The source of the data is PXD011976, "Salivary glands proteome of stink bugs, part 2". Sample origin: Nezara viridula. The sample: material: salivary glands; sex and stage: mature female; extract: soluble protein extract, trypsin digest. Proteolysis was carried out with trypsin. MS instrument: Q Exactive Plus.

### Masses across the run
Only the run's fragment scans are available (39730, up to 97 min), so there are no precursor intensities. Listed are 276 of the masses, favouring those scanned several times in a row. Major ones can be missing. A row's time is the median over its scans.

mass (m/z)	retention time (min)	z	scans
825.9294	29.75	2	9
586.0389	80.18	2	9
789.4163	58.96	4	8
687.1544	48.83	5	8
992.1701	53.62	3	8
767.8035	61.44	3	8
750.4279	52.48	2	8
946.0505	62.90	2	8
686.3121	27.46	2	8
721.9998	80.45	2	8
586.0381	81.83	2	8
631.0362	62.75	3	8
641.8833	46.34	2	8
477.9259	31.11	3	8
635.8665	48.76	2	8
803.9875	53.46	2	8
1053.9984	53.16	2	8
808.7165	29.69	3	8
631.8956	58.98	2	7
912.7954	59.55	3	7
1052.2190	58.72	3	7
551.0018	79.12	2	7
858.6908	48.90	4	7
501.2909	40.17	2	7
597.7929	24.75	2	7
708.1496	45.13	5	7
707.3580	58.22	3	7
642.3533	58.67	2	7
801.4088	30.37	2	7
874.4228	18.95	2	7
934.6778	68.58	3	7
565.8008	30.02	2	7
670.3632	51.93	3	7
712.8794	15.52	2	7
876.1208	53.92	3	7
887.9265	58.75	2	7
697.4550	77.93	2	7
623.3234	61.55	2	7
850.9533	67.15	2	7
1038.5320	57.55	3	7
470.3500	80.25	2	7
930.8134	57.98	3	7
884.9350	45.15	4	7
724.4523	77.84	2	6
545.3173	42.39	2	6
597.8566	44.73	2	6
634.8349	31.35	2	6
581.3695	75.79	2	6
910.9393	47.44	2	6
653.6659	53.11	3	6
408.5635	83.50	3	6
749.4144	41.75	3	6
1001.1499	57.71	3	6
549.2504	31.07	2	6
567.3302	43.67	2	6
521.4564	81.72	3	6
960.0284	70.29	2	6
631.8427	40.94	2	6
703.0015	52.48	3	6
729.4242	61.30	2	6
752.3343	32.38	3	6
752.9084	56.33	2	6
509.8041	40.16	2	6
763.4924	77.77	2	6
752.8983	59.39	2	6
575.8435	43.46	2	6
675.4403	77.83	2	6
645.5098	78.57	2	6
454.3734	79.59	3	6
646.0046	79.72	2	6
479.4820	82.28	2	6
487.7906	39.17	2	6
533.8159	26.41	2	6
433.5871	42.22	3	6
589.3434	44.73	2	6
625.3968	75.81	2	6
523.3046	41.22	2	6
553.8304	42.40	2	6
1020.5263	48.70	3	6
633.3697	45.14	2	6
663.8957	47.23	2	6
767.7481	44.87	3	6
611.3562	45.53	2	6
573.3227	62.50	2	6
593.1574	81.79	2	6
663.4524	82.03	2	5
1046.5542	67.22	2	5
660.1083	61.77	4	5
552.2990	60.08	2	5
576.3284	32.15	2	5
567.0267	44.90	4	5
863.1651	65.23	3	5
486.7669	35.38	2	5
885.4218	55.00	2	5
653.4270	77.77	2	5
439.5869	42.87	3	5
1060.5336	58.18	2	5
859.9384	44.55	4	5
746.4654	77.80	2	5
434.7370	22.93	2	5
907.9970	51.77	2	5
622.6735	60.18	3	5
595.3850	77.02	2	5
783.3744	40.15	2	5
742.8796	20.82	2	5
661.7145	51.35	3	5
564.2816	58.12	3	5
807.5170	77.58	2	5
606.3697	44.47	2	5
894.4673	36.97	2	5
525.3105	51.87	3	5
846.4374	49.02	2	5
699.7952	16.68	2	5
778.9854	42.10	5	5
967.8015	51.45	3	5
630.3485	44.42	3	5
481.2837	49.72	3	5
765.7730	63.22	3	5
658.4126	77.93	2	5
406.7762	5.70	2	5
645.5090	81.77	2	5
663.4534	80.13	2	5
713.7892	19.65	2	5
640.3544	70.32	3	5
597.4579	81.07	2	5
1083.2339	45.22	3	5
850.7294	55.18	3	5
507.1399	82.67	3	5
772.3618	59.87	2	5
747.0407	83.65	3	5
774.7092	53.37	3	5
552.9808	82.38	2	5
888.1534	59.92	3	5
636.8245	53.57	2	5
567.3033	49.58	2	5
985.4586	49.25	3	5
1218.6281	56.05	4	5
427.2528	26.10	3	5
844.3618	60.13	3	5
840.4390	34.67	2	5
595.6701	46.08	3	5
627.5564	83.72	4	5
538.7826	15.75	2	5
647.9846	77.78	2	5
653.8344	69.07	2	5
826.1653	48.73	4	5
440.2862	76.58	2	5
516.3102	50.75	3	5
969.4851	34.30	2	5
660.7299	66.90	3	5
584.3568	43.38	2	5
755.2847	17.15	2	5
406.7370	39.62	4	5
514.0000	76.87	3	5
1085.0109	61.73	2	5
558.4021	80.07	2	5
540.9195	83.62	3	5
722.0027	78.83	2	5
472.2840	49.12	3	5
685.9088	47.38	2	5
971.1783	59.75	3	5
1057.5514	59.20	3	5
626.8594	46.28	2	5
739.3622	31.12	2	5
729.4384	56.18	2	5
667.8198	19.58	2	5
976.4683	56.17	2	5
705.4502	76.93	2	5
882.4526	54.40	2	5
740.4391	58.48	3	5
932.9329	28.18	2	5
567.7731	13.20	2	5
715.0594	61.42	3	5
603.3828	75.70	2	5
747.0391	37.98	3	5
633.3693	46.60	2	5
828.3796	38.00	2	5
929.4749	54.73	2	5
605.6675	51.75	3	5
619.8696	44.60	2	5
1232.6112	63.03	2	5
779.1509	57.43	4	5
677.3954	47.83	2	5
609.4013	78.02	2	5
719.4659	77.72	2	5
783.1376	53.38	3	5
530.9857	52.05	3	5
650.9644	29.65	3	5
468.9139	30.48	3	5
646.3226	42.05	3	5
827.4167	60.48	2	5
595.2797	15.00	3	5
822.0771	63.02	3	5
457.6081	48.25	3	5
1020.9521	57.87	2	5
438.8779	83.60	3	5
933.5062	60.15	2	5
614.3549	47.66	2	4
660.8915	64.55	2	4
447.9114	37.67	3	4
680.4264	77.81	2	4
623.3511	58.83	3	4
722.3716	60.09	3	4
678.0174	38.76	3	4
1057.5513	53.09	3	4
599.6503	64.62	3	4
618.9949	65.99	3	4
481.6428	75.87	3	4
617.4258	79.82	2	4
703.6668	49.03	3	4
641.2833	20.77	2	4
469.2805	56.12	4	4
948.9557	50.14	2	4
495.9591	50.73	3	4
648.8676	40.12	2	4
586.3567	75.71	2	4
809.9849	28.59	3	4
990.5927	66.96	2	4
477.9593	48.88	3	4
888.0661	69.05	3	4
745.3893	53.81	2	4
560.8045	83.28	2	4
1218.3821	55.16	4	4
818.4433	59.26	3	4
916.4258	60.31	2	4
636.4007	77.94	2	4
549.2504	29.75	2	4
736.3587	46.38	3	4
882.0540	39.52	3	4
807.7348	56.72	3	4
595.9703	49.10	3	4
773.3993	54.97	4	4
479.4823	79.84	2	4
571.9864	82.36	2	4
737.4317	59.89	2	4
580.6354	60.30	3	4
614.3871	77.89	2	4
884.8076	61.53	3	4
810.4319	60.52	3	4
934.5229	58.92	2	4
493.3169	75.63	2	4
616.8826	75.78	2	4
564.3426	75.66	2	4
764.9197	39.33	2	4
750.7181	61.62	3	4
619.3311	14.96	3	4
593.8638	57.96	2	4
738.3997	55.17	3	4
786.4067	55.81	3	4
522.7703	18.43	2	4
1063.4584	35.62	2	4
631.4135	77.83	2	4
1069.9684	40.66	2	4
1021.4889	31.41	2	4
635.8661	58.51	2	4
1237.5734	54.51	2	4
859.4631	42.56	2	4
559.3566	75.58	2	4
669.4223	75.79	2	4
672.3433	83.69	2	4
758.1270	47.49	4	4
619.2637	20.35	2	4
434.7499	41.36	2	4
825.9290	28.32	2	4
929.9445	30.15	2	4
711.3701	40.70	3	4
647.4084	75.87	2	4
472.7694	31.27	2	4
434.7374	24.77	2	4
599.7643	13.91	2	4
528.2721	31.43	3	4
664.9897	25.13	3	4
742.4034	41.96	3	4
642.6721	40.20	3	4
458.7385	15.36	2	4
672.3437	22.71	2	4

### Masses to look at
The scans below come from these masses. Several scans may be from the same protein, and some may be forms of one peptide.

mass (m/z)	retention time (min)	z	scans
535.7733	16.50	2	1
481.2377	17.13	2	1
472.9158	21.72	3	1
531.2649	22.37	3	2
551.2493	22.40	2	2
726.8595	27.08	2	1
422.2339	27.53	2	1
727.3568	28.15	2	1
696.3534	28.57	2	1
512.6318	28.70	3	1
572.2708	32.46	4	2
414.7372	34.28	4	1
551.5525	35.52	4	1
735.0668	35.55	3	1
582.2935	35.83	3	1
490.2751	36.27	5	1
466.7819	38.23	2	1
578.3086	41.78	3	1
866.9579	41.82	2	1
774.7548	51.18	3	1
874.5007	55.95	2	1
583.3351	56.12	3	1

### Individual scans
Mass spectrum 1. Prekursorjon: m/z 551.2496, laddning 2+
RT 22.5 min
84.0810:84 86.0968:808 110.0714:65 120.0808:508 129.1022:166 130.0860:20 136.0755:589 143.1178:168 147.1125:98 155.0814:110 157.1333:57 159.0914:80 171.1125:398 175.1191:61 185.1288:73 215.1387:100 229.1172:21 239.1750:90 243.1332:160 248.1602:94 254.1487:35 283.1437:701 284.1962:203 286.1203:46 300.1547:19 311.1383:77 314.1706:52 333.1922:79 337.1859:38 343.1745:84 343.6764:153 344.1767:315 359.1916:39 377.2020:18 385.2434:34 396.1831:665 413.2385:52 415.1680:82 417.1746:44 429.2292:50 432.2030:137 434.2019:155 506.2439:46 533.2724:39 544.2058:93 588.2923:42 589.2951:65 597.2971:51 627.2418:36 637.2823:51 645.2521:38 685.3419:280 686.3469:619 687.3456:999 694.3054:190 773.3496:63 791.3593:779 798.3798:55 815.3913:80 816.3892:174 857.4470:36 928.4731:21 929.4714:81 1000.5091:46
Rank 1: FYPGMEETK - 99%
Interpreted peaks:
791.36	y7
283.14	a2
396.18	y7²⁺
136.08	imm. Y
120.08	imm. F
694.31	y6
129.10	y1-H2O
147.11	y1
248.16	y2
544.21	int(PGMEE)
84.08	imm. K-NH3
311.14	b2
773.35	y7-H2O
637.28	y5
286.12	int(PGM)
506.24	y4
359.19	y3-H2O
645.25	int(PGMEET)
130.09	y1-NH3
377.20	y3

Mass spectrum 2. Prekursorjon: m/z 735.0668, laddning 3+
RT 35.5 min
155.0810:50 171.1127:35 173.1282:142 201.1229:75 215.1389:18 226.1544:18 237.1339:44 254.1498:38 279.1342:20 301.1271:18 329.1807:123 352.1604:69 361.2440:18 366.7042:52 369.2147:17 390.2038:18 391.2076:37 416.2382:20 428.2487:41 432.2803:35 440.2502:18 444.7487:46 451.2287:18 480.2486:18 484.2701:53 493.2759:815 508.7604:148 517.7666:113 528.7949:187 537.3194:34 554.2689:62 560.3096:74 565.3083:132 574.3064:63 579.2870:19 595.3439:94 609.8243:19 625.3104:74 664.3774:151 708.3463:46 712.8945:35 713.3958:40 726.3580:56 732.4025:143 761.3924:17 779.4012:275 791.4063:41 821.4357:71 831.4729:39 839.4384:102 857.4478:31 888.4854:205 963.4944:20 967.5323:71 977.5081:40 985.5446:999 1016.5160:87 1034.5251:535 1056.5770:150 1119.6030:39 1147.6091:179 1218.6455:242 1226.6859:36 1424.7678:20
Rank 1: SIQVHVDPTGLAPGVHYATLK - 99%
Interpreted peaks:
985.54	y9
493.28	y9²⁺
1034.53	b10
779.40	b7
1218.65	b12
888.49	y8
528.79	y10²⁺
1147.61	b11
664.38	b6
1056.58	y10
508.76	b10-H2O²⁺
732.40	y6
173.13	a2
565.31	b5
329.18	b3
517.77	b10²⁺
595.34	y5
1016.52	b10-H2O
201.12	b2
625.31	int(PGVHYA)
967.53	y9-H2O
352.16	int(HVD)
574.31	b11²⁺
554.27	int(PGVHY)
484.27	y9-H2O²⁺
366.70	y6²⁺
155.08	int(PG)
444.75	y8²⁺
237.13	int(VH)
428.25	b4
713.40	y14²⁺ isotope
977.51	b9
831.47	y7
254.15	int(PGV)
391.21	int(PGVH)
1226.69	y12
432.28	y4
171.11	int(GL)
712.89	y14²⁺
416.24	y7²⁺
963.49	b19-H2O²⁺
609.82	b12²⁺
480.25	b9-H2O²⁺
361.24	y3
301.13	int(HY)
215.14	int(TL)
390.20	b7²⁺
440.25	int(PTGLA)
451.23	int(VHVD)
761.39	b7-H2O
369.21	int(PTGL)

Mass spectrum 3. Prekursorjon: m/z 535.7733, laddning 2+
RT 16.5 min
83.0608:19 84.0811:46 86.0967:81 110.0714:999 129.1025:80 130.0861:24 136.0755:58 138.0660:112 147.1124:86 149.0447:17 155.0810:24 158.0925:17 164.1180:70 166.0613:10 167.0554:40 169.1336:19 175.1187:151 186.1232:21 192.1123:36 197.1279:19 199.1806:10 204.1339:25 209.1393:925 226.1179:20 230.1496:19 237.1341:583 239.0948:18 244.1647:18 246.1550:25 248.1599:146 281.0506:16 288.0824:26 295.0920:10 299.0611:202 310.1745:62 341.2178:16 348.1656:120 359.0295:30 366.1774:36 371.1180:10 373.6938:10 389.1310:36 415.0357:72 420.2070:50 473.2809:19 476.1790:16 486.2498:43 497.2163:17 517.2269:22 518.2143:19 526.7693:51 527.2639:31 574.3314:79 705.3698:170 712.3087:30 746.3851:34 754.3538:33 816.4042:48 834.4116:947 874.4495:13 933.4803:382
Rank 1: HVEMTNIAR - 99%
Interpreted peaks:
110.07	imm. H
834.41	y7
209.14	a2
237.13	b2
933.48	y8
705.37	y6
175.12	y1
348.17	b3-H2O
86.10	imm. L/I
574.33	y5
526.77	p-H2O²⁺
816.40	y7-H2O
366.18	b3
527.26	p-NH3²⁺
712.31	b6
246.16	y2
473.28	y4
158.09	y1-NH3
497.22	b4
476.18	int(EMTN)

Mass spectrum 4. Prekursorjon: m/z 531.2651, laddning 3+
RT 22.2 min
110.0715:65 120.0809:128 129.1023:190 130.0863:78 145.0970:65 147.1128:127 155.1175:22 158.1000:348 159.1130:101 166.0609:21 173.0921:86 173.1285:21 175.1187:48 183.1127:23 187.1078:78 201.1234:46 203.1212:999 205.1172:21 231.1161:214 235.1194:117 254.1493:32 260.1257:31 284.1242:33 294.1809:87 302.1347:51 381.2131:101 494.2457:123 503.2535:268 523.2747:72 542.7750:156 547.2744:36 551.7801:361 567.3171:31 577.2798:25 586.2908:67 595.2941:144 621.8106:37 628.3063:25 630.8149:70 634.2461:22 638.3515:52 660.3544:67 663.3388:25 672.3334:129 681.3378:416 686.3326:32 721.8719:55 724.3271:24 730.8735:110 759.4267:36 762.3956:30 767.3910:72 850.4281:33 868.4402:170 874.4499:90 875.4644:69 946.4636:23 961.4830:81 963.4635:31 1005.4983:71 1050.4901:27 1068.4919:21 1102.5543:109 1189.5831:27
Rank 1: MVTASPHTEASVSFK - 99%
Interpreted peaks:
203.12	a2
681.34	y13²⁺
551.78	y10²⁺
503.25	y9²⁺
231.12	b2
129.10	y1-H2O
868.44	y8
542.78	y10-H2O²⁺
595.29	y11²⁺
672.33	y13-H2O²⁺
120.08	imm. F
147.11	y1
494.25	y9-H2O²⁺
235.12	int(PH)
730.87	y14²⁺
1102.55	y10
381.21	y3
159.11	int(SV-CO)
294.18	y2
173.09	int(TA)
187.11	int(SV)
130.09	y1-NH3
767.39	y7
1005.50	y9
630.81	y12²⁺
586.29	y11-H2O²⁺
110.07	imm. H
145.10	int(TA-CO)
721.87	y14-H2O²⁺
638.35	y6
302.13	int(TEA)
201.12	int(VT)
621.81	y12-H2O²⁺
850.43	y8-H2O
284.12	int(TEA-H2O)
567.32	y5
260.13	int(TAS)
1189.58	y11
183.11	int(VT-H2O)
173.13	int(VT-CO)

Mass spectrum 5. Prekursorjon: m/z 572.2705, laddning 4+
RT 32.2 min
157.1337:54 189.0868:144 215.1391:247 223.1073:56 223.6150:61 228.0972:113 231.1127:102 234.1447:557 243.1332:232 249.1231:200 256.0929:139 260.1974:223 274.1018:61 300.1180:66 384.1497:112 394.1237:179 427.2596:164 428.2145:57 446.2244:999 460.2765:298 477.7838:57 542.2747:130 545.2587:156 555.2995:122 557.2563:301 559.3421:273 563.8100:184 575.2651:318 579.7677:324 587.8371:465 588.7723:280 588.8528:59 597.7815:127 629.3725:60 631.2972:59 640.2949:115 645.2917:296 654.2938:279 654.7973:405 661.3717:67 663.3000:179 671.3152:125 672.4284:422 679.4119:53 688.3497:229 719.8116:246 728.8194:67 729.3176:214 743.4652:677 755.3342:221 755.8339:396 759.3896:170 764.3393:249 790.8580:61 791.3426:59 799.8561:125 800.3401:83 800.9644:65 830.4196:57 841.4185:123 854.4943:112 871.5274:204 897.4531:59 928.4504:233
Rank 1: EFPTHVATHSSMMAALEPDSK - 90%
Interpreted peaks:
446.22	y4
234.14	y2
654.80	b12-H2O²⁺ isotope
755.83	b14-H2O²⁺ isotope
575.27	y5
557.26	y5-H2O
588.77	b11-H2O²⁺
654.29	b12-H2O²⁺
764.34	b14²⁺
215.14	int(LE-CO)
719.81	b13-H2O²⁺
243.13	int(LE)
688.35	y6
755.33	b14-H2O²⁺
249.12	a2
663.30	b12²⁺
759.39	y7
545.26	b10-H2O²⁺
597.78	b11²⁺
799.86	b15²⁺
728.82	b13²⁺
300.12	int(PDS)
790.86	b15-H2O²⁺
223.62	y4²⁺
830.42	y8
428.21	y4-H2O

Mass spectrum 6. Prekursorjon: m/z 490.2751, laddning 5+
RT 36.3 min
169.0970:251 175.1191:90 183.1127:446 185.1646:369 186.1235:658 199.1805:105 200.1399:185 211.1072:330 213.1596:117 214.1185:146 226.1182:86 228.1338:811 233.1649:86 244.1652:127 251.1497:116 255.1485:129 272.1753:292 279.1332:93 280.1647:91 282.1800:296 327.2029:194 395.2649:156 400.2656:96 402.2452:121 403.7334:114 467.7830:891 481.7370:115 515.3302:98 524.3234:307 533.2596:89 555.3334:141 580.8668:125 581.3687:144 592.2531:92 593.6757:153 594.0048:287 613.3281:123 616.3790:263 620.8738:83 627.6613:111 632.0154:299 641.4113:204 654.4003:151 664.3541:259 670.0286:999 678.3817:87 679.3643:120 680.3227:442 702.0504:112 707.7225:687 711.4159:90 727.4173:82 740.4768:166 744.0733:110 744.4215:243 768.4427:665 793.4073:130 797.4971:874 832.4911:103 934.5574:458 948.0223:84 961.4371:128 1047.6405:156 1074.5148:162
Rank 1: LNVLNDDKGGNFIIHGVQLRPK - 99%
Interpreted peaks:
670.03	y18³⁺
467.78	y8²⁺
797.50	y7
228.13	b2
707.72	y19³⁺
768.44	y14²⁺
186.12	int(KG)
934.56	y8
185.16	int(VL-CO)
211.11	b2-NH3
524.32	y9²⁺
632.02	y17³⁺
594.00	y16³⁺ isotope
641.41	y5
327.20	b3
200.14	a2
740.48	y6
1047.64	y9
593.68	y16³⁺
654.40	y11²⁺
214.12	int(NV)
581.37	y10²⁺ isotope
555.33	y15³⁺
244.17	y2
580.87	y10²⁺
213.16	int(VL)
251.15	int(IH)
832.49	y15²⁺
400.27	y3
711.42	y12²⁺

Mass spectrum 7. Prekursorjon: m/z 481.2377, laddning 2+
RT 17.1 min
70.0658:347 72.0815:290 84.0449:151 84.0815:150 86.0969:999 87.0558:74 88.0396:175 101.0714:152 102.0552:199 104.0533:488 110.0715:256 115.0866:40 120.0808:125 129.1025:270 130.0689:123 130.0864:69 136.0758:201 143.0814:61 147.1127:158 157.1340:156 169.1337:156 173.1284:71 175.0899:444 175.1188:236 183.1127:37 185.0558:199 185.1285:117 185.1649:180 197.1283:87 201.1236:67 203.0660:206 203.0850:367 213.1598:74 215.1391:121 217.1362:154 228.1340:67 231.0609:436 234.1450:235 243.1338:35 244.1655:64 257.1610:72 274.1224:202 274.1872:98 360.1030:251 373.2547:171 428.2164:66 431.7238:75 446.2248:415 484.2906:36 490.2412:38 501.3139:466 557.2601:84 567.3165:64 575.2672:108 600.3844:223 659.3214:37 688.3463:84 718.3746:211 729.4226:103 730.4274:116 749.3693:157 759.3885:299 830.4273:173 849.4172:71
Compared with scan 5, this peptide measures about 1324.59 Da lighter. Recurring here: that scan's y2, y4, y5, y6, y7 and y8.
Rank 1: MAALEPDSK - 99%
Interpreted peaks:
86.10	imm. L/I
104.05	imm. M
175.09	a2
446.22	y4
203.09	b2
70.07	imm. P
759.39	y7
129.10	y1-H2O
234.15	y2
274.12	b3
102.06	imm. E
88.04	imm. D
830.43	y8
147.11	y1
84.04	imm. E-H2O
84.08	imm. K-NH3
575.27	y5
688.35	y6
557.26	y5-H2O
130.09	y1-NH3
428.22	y4-H2O

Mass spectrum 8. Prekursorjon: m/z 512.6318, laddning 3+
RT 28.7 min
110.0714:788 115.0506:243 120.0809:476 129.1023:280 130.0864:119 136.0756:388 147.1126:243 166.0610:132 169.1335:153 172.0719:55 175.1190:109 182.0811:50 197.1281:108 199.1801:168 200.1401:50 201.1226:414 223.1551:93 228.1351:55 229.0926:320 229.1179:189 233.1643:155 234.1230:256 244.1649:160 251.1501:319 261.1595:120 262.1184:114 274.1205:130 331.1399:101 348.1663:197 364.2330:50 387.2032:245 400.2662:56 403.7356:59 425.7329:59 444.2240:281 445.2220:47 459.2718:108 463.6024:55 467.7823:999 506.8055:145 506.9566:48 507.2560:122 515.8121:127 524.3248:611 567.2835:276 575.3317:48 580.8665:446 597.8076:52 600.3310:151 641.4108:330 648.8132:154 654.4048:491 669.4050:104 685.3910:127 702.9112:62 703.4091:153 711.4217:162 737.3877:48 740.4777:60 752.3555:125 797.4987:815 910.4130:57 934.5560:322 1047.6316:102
Against scan 6, this peptide measures about 911.47 Da lighter. The peaks in common include that scan's y7, y8, y8²⁺, y9, y9²⁺, y10²⁺, y11²⁺ and y12²⁺.
Rank 1: GGNFIIHGVQLRPK - 99%
Interpreted peaks:
467.78	y8²⁺
797.50	y7
110.07	imm. H
524.32	y9²⁺
654.40	y11²⁺
120.08	imm. F
580.87	y10²⁺
641.41	y5
934.56	y8
229.09	b3
251.15	int(IH)
129.10	y1-H2O
234.12	int(NF-CO)
115.05	b2
147.11	y1
711.42	y12²⁺
244.16	y2
233.16	int(FI-CO)
515.81	y9-NH3²⁺
261.16	int(FI)
130.09	y1-NH3
262.12	int(NF)
459.27	y8-NH3²⁺
1047.63	y9
223.16	int(IH-CO)
702.91	y12-NH3²⁺
740.48	y6
400.27	y3
172.07	int(GN)
228.14	int(VQ)
364.23	int(IIH)
200.14	int(VQ-CO)
506.96	p-NH3³⁺

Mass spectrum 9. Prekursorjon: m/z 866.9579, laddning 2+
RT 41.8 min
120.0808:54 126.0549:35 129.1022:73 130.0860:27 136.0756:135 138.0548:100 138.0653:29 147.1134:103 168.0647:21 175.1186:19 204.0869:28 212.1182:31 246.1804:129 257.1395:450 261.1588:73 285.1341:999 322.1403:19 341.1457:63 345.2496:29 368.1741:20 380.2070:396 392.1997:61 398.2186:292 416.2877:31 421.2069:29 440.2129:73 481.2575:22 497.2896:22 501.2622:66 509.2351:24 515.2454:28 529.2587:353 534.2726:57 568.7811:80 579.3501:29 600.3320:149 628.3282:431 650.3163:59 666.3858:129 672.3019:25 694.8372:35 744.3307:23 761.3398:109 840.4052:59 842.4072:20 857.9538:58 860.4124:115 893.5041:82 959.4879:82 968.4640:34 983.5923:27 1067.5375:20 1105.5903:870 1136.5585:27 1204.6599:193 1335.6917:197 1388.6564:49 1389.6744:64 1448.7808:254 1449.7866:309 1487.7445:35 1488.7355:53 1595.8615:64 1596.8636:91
Rank 1: HFLMVPDQVSYAVVK - 99%
Interpreted peaks:
285.13	b2
1105.59	y10
257.14	a2
628.33	b5
380.21	b3-H2O
529.26	b4
1449.79	y13 isotope
398.22	b3
1448.78	y13
1335.69	y12
1204.66	y11
600.33	a5
136.08	imm. Y
246.18	y2
666.39	y6
147.11	y1
1596.86	y14 isotope
893.50	y8
568.78	b10-H2O²⁺
440.21	int(VPDQ)
261.16	int(FL)
129.10	y1-H2O
501.26	a4
1595.86	y14
341.15	int(PDQ)
392.20	int(FLM)
840.41	b7
650.32	b11-H2O²⁺
857.95	p-H2O²⁺
534.27	b9²⁺
120.08	imm. F
1488.74	b13 isotope
1388.66	b12
1487.74	b13
694.84	b12²⁺
968.46	b8
416.29	y4
421.21	int(VSYA)
345.25	y3
579.35	y5
130.09	y1-NH3
1136.56	b10-H2O
1067.54	b9
322.14	int(SYA)

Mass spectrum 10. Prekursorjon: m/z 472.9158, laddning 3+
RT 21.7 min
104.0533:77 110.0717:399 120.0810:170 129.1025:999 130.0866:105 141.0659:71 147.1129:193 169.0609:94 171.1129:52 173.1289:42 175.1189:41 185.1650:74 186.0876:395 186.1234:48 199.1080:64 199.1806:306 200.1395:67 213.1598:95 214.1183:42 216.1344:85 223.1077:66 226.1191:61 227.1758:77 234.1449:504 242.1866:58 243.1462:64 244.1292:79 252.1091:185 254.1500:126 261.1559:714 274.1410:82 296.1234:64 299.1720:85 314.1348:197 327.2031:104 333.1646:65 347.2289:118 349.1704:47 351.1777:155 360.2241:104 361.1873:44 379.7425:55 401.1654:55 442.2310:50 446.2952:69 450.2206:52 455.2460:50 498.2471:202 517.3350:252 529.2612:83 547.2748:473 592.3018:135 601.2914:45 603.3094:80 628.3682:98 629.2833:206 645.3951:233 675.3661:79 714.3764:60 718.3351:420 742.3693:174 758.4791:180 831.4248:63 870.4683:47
Rank 1: HNVFMLKPTDSK - 99%
Interpreted peaks:
129.10	y1-H2O
234.14	y2
547.27	y5
110.07	imm. H
629.28	b5
498.25	b4
314.13	int(PTD)
147.11	y1
252.11	b2
742.37	b6
120.08	imm. F
351.18	b3
592.30	b10²⁺
130.09	y1-NH3
327.20	int(KPT)
216.13	y2-H2O
529.26	y5-H2O
274.14	y5²⁺
675.37	y6
104.05	imm. M
333.16	b3-H2O
296.12	int(PTD-H2O)
714.38	a6
401.17	int(PTDS)
450.22	y4
442.23	int(KPTD)
349.17	y3
870.47	b7
601.29	a5
361.19	int(NVF)

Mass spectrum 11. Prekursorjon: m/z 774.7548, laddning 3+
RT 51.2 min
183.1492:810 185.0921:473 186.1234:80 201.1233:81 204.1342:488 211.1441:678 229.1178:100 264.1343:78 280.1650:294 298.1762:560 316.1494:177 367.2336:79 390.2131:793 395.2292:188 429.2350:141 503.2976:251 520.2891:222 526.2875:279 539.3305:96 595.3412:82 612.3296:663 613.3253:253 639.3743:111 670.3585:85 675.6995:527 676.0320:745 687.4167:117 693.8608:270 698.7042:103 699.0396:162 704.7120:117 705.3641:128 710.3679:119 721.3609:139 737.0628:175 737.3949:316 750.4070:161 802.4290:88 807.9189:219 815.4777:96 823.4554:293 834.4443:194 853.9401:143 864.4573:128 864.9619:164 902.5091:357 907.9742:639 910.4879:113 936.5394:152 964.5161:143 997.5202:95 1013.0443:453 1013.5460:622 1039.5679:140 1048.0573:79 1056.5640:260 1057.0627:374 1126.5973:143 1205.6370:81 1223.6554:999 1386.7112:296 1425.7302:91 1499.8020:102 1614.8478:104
Rank 1: LPSPISLDIYPSHSQALIWGK - 99%
Interpreted peaks:
1223.66	y11
183.15	a2
390.21	y3
676.03	y18³⁺ isotope
211.14	b2
612.33	y11²⁺
907.97	y16²⁺
1013.55	y18²⁺ isotope
298.18	b3
675.70	y18³⁺
204.13	y2
185.09	int(PS)
1013.04	y18²⁺
1057.06	y19²⁺ isotope
902.51	y8
737.39	y20³⁺ isotope
1386.71	y12
280.17	b3-H2O
823.46	b8
526.29	int(PISLD)
693.86	y12²⁺
1056.56	y19²⁺
503.30	y4
520.29	y9²⁺
807.92	y14²⁺
395.23	b4
316.15	int(SLD)
737.06	y20³⁺
864.96	y15²⁺ isotope
750.41	y13²⁺
936.54	b9
853.94	b16²⁺
1126.60	y10
964.52	y17²⁺
429.24	int(ISLD)
1039.57	y9
864.46	y15²⁺
687.42	y6
704.71	y19³⁺
910.49	b17²⁺
639.37	int(PISLDI)
1499.80	y13
229.12	int(LD)
815.48	y7
595.34	b6
1205.64	y11-H2O
201.12	int(IS)
186.12	y2-H2O
367.23	a4

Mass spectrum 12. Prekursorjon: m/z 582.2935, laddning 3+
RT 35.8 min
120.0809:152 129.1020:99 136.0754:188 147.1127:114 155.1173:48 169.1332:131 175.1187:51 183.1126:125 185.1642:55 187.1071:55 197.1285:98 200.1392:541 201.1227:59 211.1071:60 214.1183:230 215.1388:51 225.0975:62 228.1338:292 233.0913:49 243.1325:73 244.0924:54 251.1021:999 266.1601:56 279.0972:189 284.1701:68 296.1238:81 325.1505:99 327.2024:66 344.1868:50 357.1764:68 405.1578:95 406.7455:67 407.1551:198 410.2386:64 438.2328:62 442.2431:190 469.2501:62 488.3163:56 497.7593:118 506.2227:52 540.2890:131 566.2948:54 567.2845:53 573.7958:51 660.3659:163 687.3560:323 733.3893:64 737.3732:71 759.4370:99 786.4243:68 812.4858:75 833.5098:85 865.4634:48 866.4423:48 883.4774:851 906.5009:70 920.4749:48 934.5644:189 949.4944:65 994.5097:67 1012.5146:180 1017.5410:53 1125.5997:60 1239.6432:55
Rank 1: DYQVNIEPVFANAHK - 99%
Interpreted peaks:
251.10	a2
883.48	y8
200.14	int(QV-CO)
687.36	y6
228.13	int(QV)
214.12	int(VN)
407.16	b3
442.24	y8²⁺
279.10	b2
136.08	imm. Y
1012.51	y9
120.08	imm. F
169.13	int(PV-CO)
540.29	y5
497.76	y9-H2O²⁺
147.11	y1
129.10	y1-H2O
197.13	int(PV)
243.13	int(IE)
357.18	int(NIE)
284.17	y2
786.42	y7
994.51	y9-H2O
327.20	int(VNI)
469.25	y4
1125.60	y10
266.16	y2-H2O
1239.64	y11
506.22	b4
215.14	int(IE-CO)
344.19	y6²⁺
866.44	y8-NH3
Probably mixed in: C(cam)PFVGDISIR (2+, m/z 582.30): y1 175.12, b3 405.16, y4 488.32, y6 660.37, y7 759.44, y8 906.50

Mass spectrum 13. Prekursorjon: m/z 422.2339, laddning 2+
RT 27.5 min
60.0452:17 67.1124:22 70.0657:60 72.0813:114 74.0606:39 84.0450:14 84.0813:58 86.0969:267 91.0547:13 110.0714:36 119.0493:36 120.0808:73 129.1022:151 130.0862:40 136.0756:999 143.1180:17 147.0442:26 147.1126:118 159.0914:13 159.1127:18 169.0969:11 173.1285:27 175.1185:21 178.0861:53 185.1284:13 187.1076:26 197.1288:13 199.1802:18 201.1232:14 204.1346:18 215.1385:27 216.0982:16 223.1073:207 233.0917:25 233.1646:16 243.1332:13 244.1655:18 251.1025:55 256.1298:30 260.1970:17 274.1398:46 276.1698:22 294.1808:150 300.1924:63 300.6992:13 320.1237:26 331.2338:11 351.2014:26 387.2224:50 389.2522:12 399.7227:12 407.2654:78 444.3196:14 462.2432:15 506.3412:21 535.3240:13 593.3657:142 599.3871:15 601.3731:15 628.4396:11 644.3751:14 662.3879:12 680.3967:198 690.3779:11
Rank 1: YSSVLFK - 99%
Interpreted peaks:
136.08	imm. Y
86.10	imm. L/I
223.11	a2
680.40	y6
129.10	y1-H2O
294.18	y2
593.37	y5
147.11	y1
72.08	imm. V
407.27	y3
120.08	imm. F
300.19	int(SVL)
84.08	imm. K-NH3
251.10	b2
387.22	int(SSVL)
274.14	int(SSV)
130.09	y1-NH3
256.13	int(SSV-H2O)
320.12	b3-H2O
187.11	int(SV)
233.09	b2-H2O
276.17	y2-H2O
159.11	int(SV-CO)
60.05	imm. S
662.39	y6-H2O
389.25	y3-H2O
169.10	int(SV-H2O)

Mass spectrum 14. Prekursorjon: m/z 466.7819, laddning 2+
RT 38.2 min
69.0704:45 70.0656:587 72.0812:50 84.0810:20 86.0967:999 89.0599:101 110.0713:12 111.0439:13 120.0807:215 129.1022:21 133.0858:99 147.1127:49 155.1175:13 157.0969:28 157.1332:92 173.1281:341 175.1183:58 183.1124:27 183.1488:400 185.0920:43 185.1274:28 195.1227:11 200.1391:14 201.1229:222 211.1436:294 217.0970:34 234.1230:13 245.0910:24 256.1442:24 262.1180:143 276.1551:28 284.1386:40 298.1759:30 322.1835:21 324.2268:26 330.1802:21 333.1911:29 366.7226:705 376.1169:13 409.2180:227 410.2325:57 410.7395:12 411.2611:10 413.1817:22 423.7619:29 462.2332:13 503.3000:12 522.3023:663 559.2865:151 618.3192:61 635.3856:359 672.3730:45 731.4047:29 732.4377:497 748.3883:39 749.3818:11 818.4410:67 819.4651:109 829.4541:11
Rank 1: ISPLISFR - 99%
Interpreted peaks:
86.10	imm. L/I
366.72	y6²⁺
522.30	y4
70.07	imm. P
732.44	y6
183.15	int(PL-CO)
635.39	y5
173.13	a2
211.14	int(PL)
409.22	y3
201.12	b2
120.08	imm. F
819.47	y7
175.12	y1
185.09	int(SP)
298.18	b3
157.10	int(SP-CO)
183.11	b2-H2O
324.23	int(PLI)
322.18	y2
411.26	b4

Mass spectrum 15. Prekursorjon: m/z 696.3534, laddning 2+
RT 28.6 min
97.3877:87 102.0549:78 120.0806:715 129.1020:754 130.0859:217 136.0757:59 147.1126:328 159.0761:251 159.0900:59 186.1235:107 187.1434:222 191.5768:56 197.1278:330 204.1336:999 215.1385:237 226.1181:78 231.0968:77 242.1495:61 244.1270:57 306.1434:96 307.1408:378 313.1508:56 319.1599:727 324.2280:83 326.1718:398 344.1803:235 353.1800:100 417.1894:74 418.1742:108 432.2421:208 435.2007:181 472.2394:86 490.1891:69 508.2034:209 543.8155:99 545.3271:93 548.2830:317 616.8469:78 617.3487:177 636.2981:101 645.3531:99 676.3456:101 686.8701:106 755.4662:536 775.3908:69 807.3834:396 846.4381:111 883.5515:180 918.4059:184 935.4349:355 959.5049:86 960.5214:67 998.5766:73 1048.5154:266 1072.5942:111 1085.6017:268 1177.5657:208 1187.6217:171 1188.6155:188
Rank 1: LTELQMQIQC(cam)K - 99%
Interpreted peaks:
129.10	y1-H2O
326.17	b3-H2O
807.38	y6
307.14	y2
935.43	y7
197.13	b2-H2O
147.11	y1
548.28	y4
1048.52	y8
215.14	b2
344.18	b3
187.14	a2
130.09	y1-NH3
1177.57	y9
918.41	y7-NH3
435.20	y3
418.17	y3-NH3
676.35	y5
472.24	int(TELQ)
102.05	imm. E
417.19	y3-H2O
Probably mixed in: TGFSDKPILIDGK (2+, m/z 695.88): b2 159.08, y2 204.13, b3 306.14, y3 319.16, y4 432.24, b5 508.20, y5 545.33, b6 636.30, y7 755.47, b8 846.44, y8 883.55, b10 1072.59, b11 1187.62

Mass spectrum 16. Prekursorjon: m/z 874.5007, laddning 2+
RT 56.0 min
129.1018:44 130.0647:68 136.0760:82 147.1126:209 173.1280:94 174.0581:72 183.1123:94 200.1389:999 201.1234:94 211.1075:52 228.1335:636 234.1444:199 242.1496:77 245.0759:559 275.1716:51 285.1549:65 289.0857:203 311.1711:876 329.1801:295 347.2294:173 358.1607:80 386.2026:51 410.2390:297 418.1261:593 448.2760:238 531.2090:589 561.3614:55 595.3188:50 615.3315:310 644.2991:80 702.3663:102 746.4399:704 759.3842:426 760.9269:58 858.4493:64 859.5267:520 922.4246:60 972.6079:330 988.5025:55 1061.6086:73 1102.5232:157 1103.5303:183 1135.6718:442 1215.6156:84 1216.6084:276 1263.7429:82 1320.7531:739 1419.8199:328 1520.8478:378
Rank 1: NITVGQYLLGQLTLSK - 99%
Interpreted peaks:
200.14	a2
311.17	b3-H2O
1320.75	y12
746.44	y7
228.13	b2
859.53	y8
1135.67	y10
1520.85	y14
972.61	y9
1419.82	y13
410.24	b4-H2O
329.18	b3
448.28	y4
147.11	y1
234.14	y2
347.23	y3
183.11	int(TV-H2O)
173.13	int(TV-CO)
201.12	int(TV)
1263.74	y11
136.08	imm. Y
242.15	int(QL)
285.15	int(VGQ)
760.93	y14²⁺
561.36	y5
211.11	b2-NH3
386.20	int(TVGQ)
595.32	b6-H2O
129.10	y1-H2O

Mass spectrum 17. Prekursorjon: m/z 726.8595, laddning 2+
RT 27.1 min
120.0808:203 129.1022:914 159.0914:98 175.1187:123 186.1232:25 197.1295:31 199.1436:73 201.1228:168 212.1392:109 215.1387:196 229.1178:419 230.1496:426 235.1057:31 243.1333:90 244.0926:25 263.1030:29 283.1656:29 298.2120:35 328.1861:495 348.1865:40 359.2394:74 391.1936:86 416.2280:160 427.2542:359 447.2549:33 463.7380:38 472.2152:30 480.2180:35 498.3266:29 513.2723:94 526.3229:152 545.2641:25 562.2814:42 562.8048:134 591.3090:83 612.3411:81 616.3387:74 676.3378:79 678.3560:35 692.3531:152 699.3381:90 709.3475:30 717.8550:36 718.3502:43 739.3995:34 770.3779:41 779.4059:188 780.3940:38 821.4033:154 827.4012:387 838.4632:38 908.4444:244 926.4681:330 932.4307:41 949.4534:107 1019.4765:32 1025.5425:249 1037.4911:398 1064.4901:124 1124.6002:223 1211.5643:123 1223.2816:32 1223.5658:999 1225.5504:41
Rank 1: TKWEEYQEALR - 99%
Interpreted peaks:
1223.57	y9
230.15	b2
1037.49	y8
908.44	y7
779.41	y6
416.23	b3
175.12	y1
212.14	b2-H2O
159.09	imm. W
676.34	y10²⁺
616.34	y5
359.24	y3
718.35	p-NH3²⁺
717.86	p-H2O²⁺
1019.48	y8-H2O
Probably mixed in: DLVVVVGAHDVNSK (2+, m/z 726.40): b2 229.12, b3 328.19, y3 348.19, b4 427.25, y4 447.25, b5 526.32, y5 562.28, y6 699.34, y7 770.38, y8 827.40, y9 926.47, y10 1025.54, y11 1124.60

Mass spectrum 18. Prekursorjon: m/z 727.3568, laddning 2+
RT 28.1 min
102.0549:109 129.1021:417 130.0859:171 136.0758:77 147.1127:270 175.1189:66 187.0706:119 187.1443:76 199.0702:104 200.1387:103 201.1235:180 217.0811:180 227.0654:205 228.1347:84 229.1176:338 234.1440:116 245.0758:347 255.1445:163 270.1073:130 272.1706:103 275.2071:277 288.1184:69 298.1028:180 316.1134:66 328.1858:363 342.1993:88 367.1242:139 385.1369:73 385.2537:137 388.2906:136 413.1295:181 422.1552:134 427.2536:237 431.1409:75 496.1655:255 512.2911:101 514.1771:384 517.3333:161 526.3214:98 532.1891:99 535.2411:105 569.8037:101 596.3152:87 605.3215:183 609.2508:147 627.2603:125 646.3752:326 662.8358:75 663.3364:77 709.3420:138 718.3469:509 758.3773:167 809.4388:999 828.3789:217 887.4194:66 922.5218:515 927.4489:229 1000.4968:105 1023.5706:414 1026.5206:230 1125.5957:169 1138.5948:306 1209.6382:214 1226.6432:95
Rank 1: EDADTLYEEIKK - 99%
Interpreted peaks:
809.44	y6
922.52	y7
718.35	p-H2O²⁺
129.10	y1-H2O
1023.57	y8
514.18	b5-H2O
245.08	b2
646.38	y5
1138.59	y9
275.21	y2
147.11	y1
1209.64	y10
227.07	b2-H2O
605.32	y10²⁺
413.13	b4-H2O
217.08	a2
298.10	b3-H2O
130.09	y1-NH3
517.33	y4
388.29	y3
422.16	int(YEE)
627.26	b6-H2O
187.07	int(DA)
102.05	a1
535.24	int(LYEE)
569.80	y9²⁺
512.29	y8²⁺
532.19	b5
596.32	y10-H2O²⁺
136.08	imm. Y
663.34	y11²⁺ isotope
662.84	y11²⁺
431.14	b4
288.12	a3
316.11	b3

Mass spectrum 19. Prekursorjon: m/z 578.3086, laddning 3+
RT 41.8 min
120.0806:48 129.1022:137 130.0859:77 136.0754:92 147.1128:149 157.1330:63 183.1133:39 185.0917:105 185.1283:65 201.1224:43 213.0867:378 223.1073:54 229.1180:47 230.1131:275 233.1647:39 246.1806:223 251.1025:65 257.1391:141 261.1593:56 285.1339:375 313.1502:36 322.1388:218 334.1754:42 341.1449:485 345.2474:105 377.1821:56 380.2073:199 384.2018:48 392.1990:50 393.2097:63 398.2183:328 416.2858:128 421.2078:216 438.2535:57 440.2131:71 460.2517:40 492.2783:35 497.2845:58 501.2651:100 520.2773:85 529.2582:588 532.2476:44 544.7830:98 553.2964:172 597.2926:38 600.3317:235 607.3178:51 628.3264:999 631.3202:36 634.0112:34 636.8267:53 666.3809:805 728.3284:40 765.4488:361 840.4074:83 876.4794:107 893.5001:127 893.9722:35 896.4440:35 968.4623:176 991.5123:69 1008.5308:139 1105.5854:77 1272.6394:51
Same neutral mass as scan 9, in a different charge state and at about the same time. Shared peaks include scan 9's b8, y1, y2, y3, y4, y6, y8 and y10.
Rank 1: HFLMVPDQVSYAVVK - 99%
Interpreted peaks:
628.33	b5
666.38	y6
529.26	b4
341.14	int(PDQ)
213.09	int(PD)
285.13	b2
765.45	y7
398.22	b3
600.33	a5
246.18	y2
322.14	int(SYA)
421.21	int(VSYA)
380.21	b3-H2O
968.46	b8
553.30	y10²⁺
147.11	y1
257.14	a2
1008.53	y9
129.10	y1-H2O
416.29	y4
893.50	y8
876.48	y8-NH3
345.25	y3
185.09	int(PD-CO)
501.27	a4
544.78	y10-NH3²⁺
136.08	imm. Y
840.41	b7
1105.59	y10
130.09	y1-NH3
440.21	int(VPDQ)
991.51	y9-NH3
251.10	int(SY)
438.25	y8-H2O²⁺
261.16	int(FL)
223.11	int(SY-CO)
392.20	int(FLM)
120.08	imm. F
334.18	int(YAV)
233.16	int(FL-CO)

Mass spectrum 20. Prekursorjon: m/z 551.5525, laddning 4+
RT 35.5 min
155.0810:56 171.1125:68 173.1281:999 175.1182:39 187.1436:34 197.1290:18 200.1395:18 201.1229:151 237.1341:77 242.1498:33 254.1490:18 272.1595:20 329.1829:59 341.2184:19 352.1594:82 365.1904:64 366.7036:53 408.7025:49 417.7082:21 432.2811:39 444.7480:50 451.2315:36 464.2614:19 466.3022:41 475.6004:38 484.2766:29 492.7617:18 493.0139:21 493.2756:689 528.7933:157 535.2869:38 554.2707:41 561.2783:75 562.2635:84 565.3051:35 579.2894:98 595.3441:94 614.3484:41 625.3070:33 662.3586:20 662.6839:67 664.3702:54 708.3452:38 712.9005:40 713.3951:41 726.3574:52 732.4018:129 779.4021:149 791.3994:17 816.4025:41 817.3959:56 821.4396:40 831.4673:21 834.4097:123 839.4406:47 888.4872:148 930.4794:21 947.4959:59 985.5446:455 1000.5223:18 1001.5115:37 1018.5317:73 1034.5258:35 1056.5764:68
The same neutral mass as scan 2, at another charge and at about the same time. Shared peaks include scan 2's y7, y8, y8²⁺, y9, y9²⁺, y10, y10²⁺ and y14²⁺.
Rank 1: SIQVHVDPTGLAPGVHYATLK - 99%
Interpreted peaks:
173.13	a2
493.28	y9²⁺
985.54	y9
528.79	y10²⁺
201.12	b2
779.40	b7
888.49	y8
732.40	y6
595.34	y5
352.16	int(HVD)
237.13	int(VH)
1056.58	y10
171.11	int(GL)
365.19	int(QVH)
329.18	b3
155.08	int(PG)
664.37	b6
366.70	y6²⁺
444.75	y8²⁺
554.27	int(PGVHY)
712.90	y14²⁺
432.28	y4
475.60	y14³⁺
451.23	int(VHVD)
1034.53	b10
565.31	b5
625.31	int(PGVHYA)
242.15	int(IQ)
484.28	y9-H2O²⁺
831.47	y7
272.16	int(TGL)
464.26	int(QVHV)
341.22	int(IQV)
254.15	int(PGV)

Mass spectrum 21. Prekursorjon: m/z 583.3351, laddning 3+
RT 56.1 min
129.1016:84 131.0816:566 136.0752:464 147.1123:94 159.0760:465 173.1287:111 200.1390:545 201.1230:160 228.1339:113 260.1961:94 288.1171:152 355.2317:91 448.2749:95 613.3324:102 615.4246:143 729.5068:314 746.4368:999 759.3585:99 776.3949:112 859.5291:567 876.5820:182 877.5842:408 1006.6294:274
Same neutral mass as scan 16, at another charge and at about the same time. Recurring here: scan 16's b2, y1, y4, y7 and y8.
Rank 1: NITVGQYLLGQLTLSK - 90%
Interpreted peaks:
746.44	y7
859.53	y8
200.14	a2
136.08	imm. Y
201.12	int(TV)
228.13	b2
776.39	b7
173.13	int(TV-CO)
613.33	b6
759.36	b7-NH3
448.27	y4
147.11	y1
129.10	y1-H2O

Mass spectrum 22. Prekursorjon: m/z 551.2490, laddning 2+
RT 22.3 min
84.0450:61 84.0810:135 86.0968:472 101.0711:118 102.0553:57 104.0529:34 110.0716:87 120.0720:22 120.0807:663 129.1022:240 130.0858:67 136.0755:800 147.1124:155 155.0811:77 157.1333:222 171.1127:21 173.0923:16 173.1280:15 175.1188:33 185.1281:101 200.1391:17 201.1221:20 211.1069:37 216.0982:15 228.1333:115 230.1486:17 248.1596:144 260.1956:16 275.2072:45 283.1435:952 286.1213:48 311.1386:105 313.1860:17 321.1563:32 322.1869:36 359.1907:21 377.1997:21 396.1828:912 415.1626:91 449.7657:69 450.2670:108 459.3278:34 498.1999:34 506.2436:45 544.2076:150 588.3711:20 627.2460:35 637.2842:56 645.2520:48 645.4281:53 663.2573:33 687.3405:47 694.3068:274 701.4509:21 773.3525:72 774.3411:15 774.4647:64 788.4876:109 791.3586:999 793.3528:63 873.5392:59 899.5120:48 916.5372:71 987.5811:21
The same precursor as scan 1 and at about the same time. The peaks in common include scan 1's y1, y2, y3, y4, y5, y6, y7 and y7²⁺.
Rank 1: FYPGMEETK - 99%
Interpreted peaks:
791.36	y7
283.14	a2
396.18	y7²⁺
136.08	imm. Y
120.08	imm. F
694.31	y6
129.10	y1-H2O
147.11	y1
544.21	int(PGMEE)
248.16	y2
84.08	imm. K-NH3
311.14	b2
415.16	int(PGME)
155.08	int(PG)
773.35	y7-H2O
130.09	y1-NH3
84.05	imm. E-H2O
102.06	imm. E
637.28	y5
645.25	int(PGMEET)
286.12	int(PGM)
506.24	y4
104.05	imm. M
377.20	y3
359.19	y3-H2O
230.15	y2-H2O

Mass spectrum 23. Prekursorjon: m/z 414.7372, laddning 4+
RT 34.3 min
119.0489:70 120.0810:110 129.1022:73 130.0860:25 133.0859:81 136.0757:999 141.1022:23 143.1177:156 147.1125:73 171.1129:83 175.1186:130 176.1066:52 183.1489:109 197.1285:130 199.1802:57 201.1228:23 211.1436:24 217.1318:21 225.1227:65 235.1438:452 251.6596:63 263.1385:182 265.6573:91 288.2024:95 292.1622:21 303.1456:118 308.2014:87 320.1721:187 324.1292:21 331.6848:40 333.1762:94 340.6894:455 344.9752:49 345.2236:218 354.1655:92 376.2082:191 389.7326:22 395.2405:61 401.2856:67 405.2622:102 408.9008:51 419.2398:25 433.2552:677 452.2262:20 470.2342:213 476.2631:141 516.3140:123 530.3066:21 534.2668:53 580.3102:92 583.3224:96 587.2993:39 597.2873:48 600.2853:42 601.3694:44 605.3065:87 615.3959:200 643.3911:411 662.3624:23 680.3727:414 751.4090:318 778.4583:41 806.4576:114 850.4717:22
Rank 1: YRLPLYVAPLHGEK - 99%
Interpreted peaks:
136.08	imm. Y
433.26	b3
340.69	y6²⁺
235.14	int(YV-CO)
680.37	y6
643.39	b5
751.41	y7
470.23	y4
615.40	a5
376.21	y7²⁺
320.17	b2
263.14	int(YV)
143.12	int(VA-CO)
303.15	b2-NH3
806.46	b6
183.15	int(LP-CO)
405.26	a3
583.32	y5
333.18	y3
265.66	b4²⁺
171.11	int(VA)
129.10	y1-H2O
147.11	y1
534.27	int(PLHGE)
778.46	a6
331.68	y6-H2O²⁺
130.09	y1-NH3
419.24	int(APLH)
211.14	int(LP)
662.36	y6-H2O
850.47	y8
292.16	y5²⁺
324.13	int(HGE)
217.13	b3²⁺
530.31	b4
452.23	y4-H2O

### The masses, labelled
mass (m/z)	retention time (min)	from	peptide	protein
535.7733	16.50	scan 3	HVEMTNIAR	Tripeptidyl-peptidase 2 (A0A9P0HEE7)
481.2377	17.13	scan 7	MAALEPDSK	Tripeptidyl-peptidase 2 (A0A9P0HEE7)
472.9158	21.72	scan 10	HNVFMLKPTDSK	Tripeptidyl-peptidase 2 (A0A9P0HEE7)
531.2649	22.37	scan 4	MVTASPHTEASVSFK	Tripeptidyl-peptidase 2 (A0A9P0HEE7)
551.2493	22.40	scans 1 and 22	FYPGMEETK	Tripeptidyl-peptidase 2 (A0A9P0HEE7)
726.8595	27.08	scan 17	TKWEEYQEALR	Tripeptidyl-peptidase 2 (A0A9P0HEE7)
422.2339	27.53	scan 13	YSSVLFK	Tripeptidyl-peptidase 2 (A0A9P0HEE7)
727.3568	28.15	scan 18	EDADTLYEEIKK	Tripeptidyl-peptidase 2 (A0A9P0HEE7)
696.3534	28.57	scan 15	LTELQMQIQC(cam)K	Tripeptidyl-peptidase 2 (A0A9P0HEE7)
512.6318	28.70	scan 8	GGNFIIHGVQLRPK	Tripeptidyl-peptidase 2 (A0A9P0HEE7)
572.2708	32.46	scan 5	EFPTHVATHSSMMAALEPDSK	Tripeptidyl-peptidase 2 (A0A9P0HEE7)
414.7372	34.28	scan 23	YRLPLYVAPLHGEK	Tripeptidyl-peptidase 2 (A0A9P0HEE7)
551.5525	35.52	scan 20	SIQVHVDPTGLAPGVHYATLK	Tripeptidyl-peptidase 2 (A0A9P0HEE7)
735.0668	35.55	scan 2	SIQVHVDPTGLAPGVHYATLK	Tripeptidyl-peptidase 2 (A0A9P0HEE7)
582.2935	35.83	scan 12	DYQVNIEPVFANAHK	Tripeptidyl-peptidase 2 (A0A9P0HEE7)
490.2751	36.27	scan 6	LNVLNDDKGGNFIIHGVQLRPK	Tripeptidyl-peptidase 2 (A0A9P0HEE7)
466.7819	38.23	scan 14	ISPLISFR	Tripeptidyl-peptidase 2 (A0A9P0HEE7)
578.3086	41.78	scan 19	HFLMVPDQVSYAVVK	Tripeptidyl-peptidase 2 (A0A9P0HEE7)
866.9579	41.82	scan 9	HFLMVPDQVSYAVVK	Tripeptidyl-peptidase 2 (A0A9P0HEE7)
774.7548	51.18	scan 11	LPSPISLDIYPSHSQALIWGK	Tripeptidyl-peptidase 2 (A0A9P0HEE7)
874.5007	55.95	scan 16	NITVGQYLLGQLTLSK	Tripeptidyl-peptidase 2 (A0A9P0HEE7)
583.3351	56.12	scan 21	NITVGQYLLGQLTLSK	Tripeptidyl-peptidase 2 (A0A9P0HEE7)

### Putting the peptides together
- Scans 1, 2, 3, 4, 5, 6, 7, 8, 9, 10, 11, 12, 13, 14, 15, 16, 17, 18, 19, 20, 21, 22 and 23: 19 peptides of Tripeptidyl-peptidase 2 (NEZAVI_LOCUS9684, A0A9P0HEE7). These scans cover residues 625-639, 666-695, 731-737, 744-780, 791-805, 874-893, 986-1017, 1029-1042, 1046-1061, 1095-1105, 1119-1151 and 1153-1161 of its 1336 residues.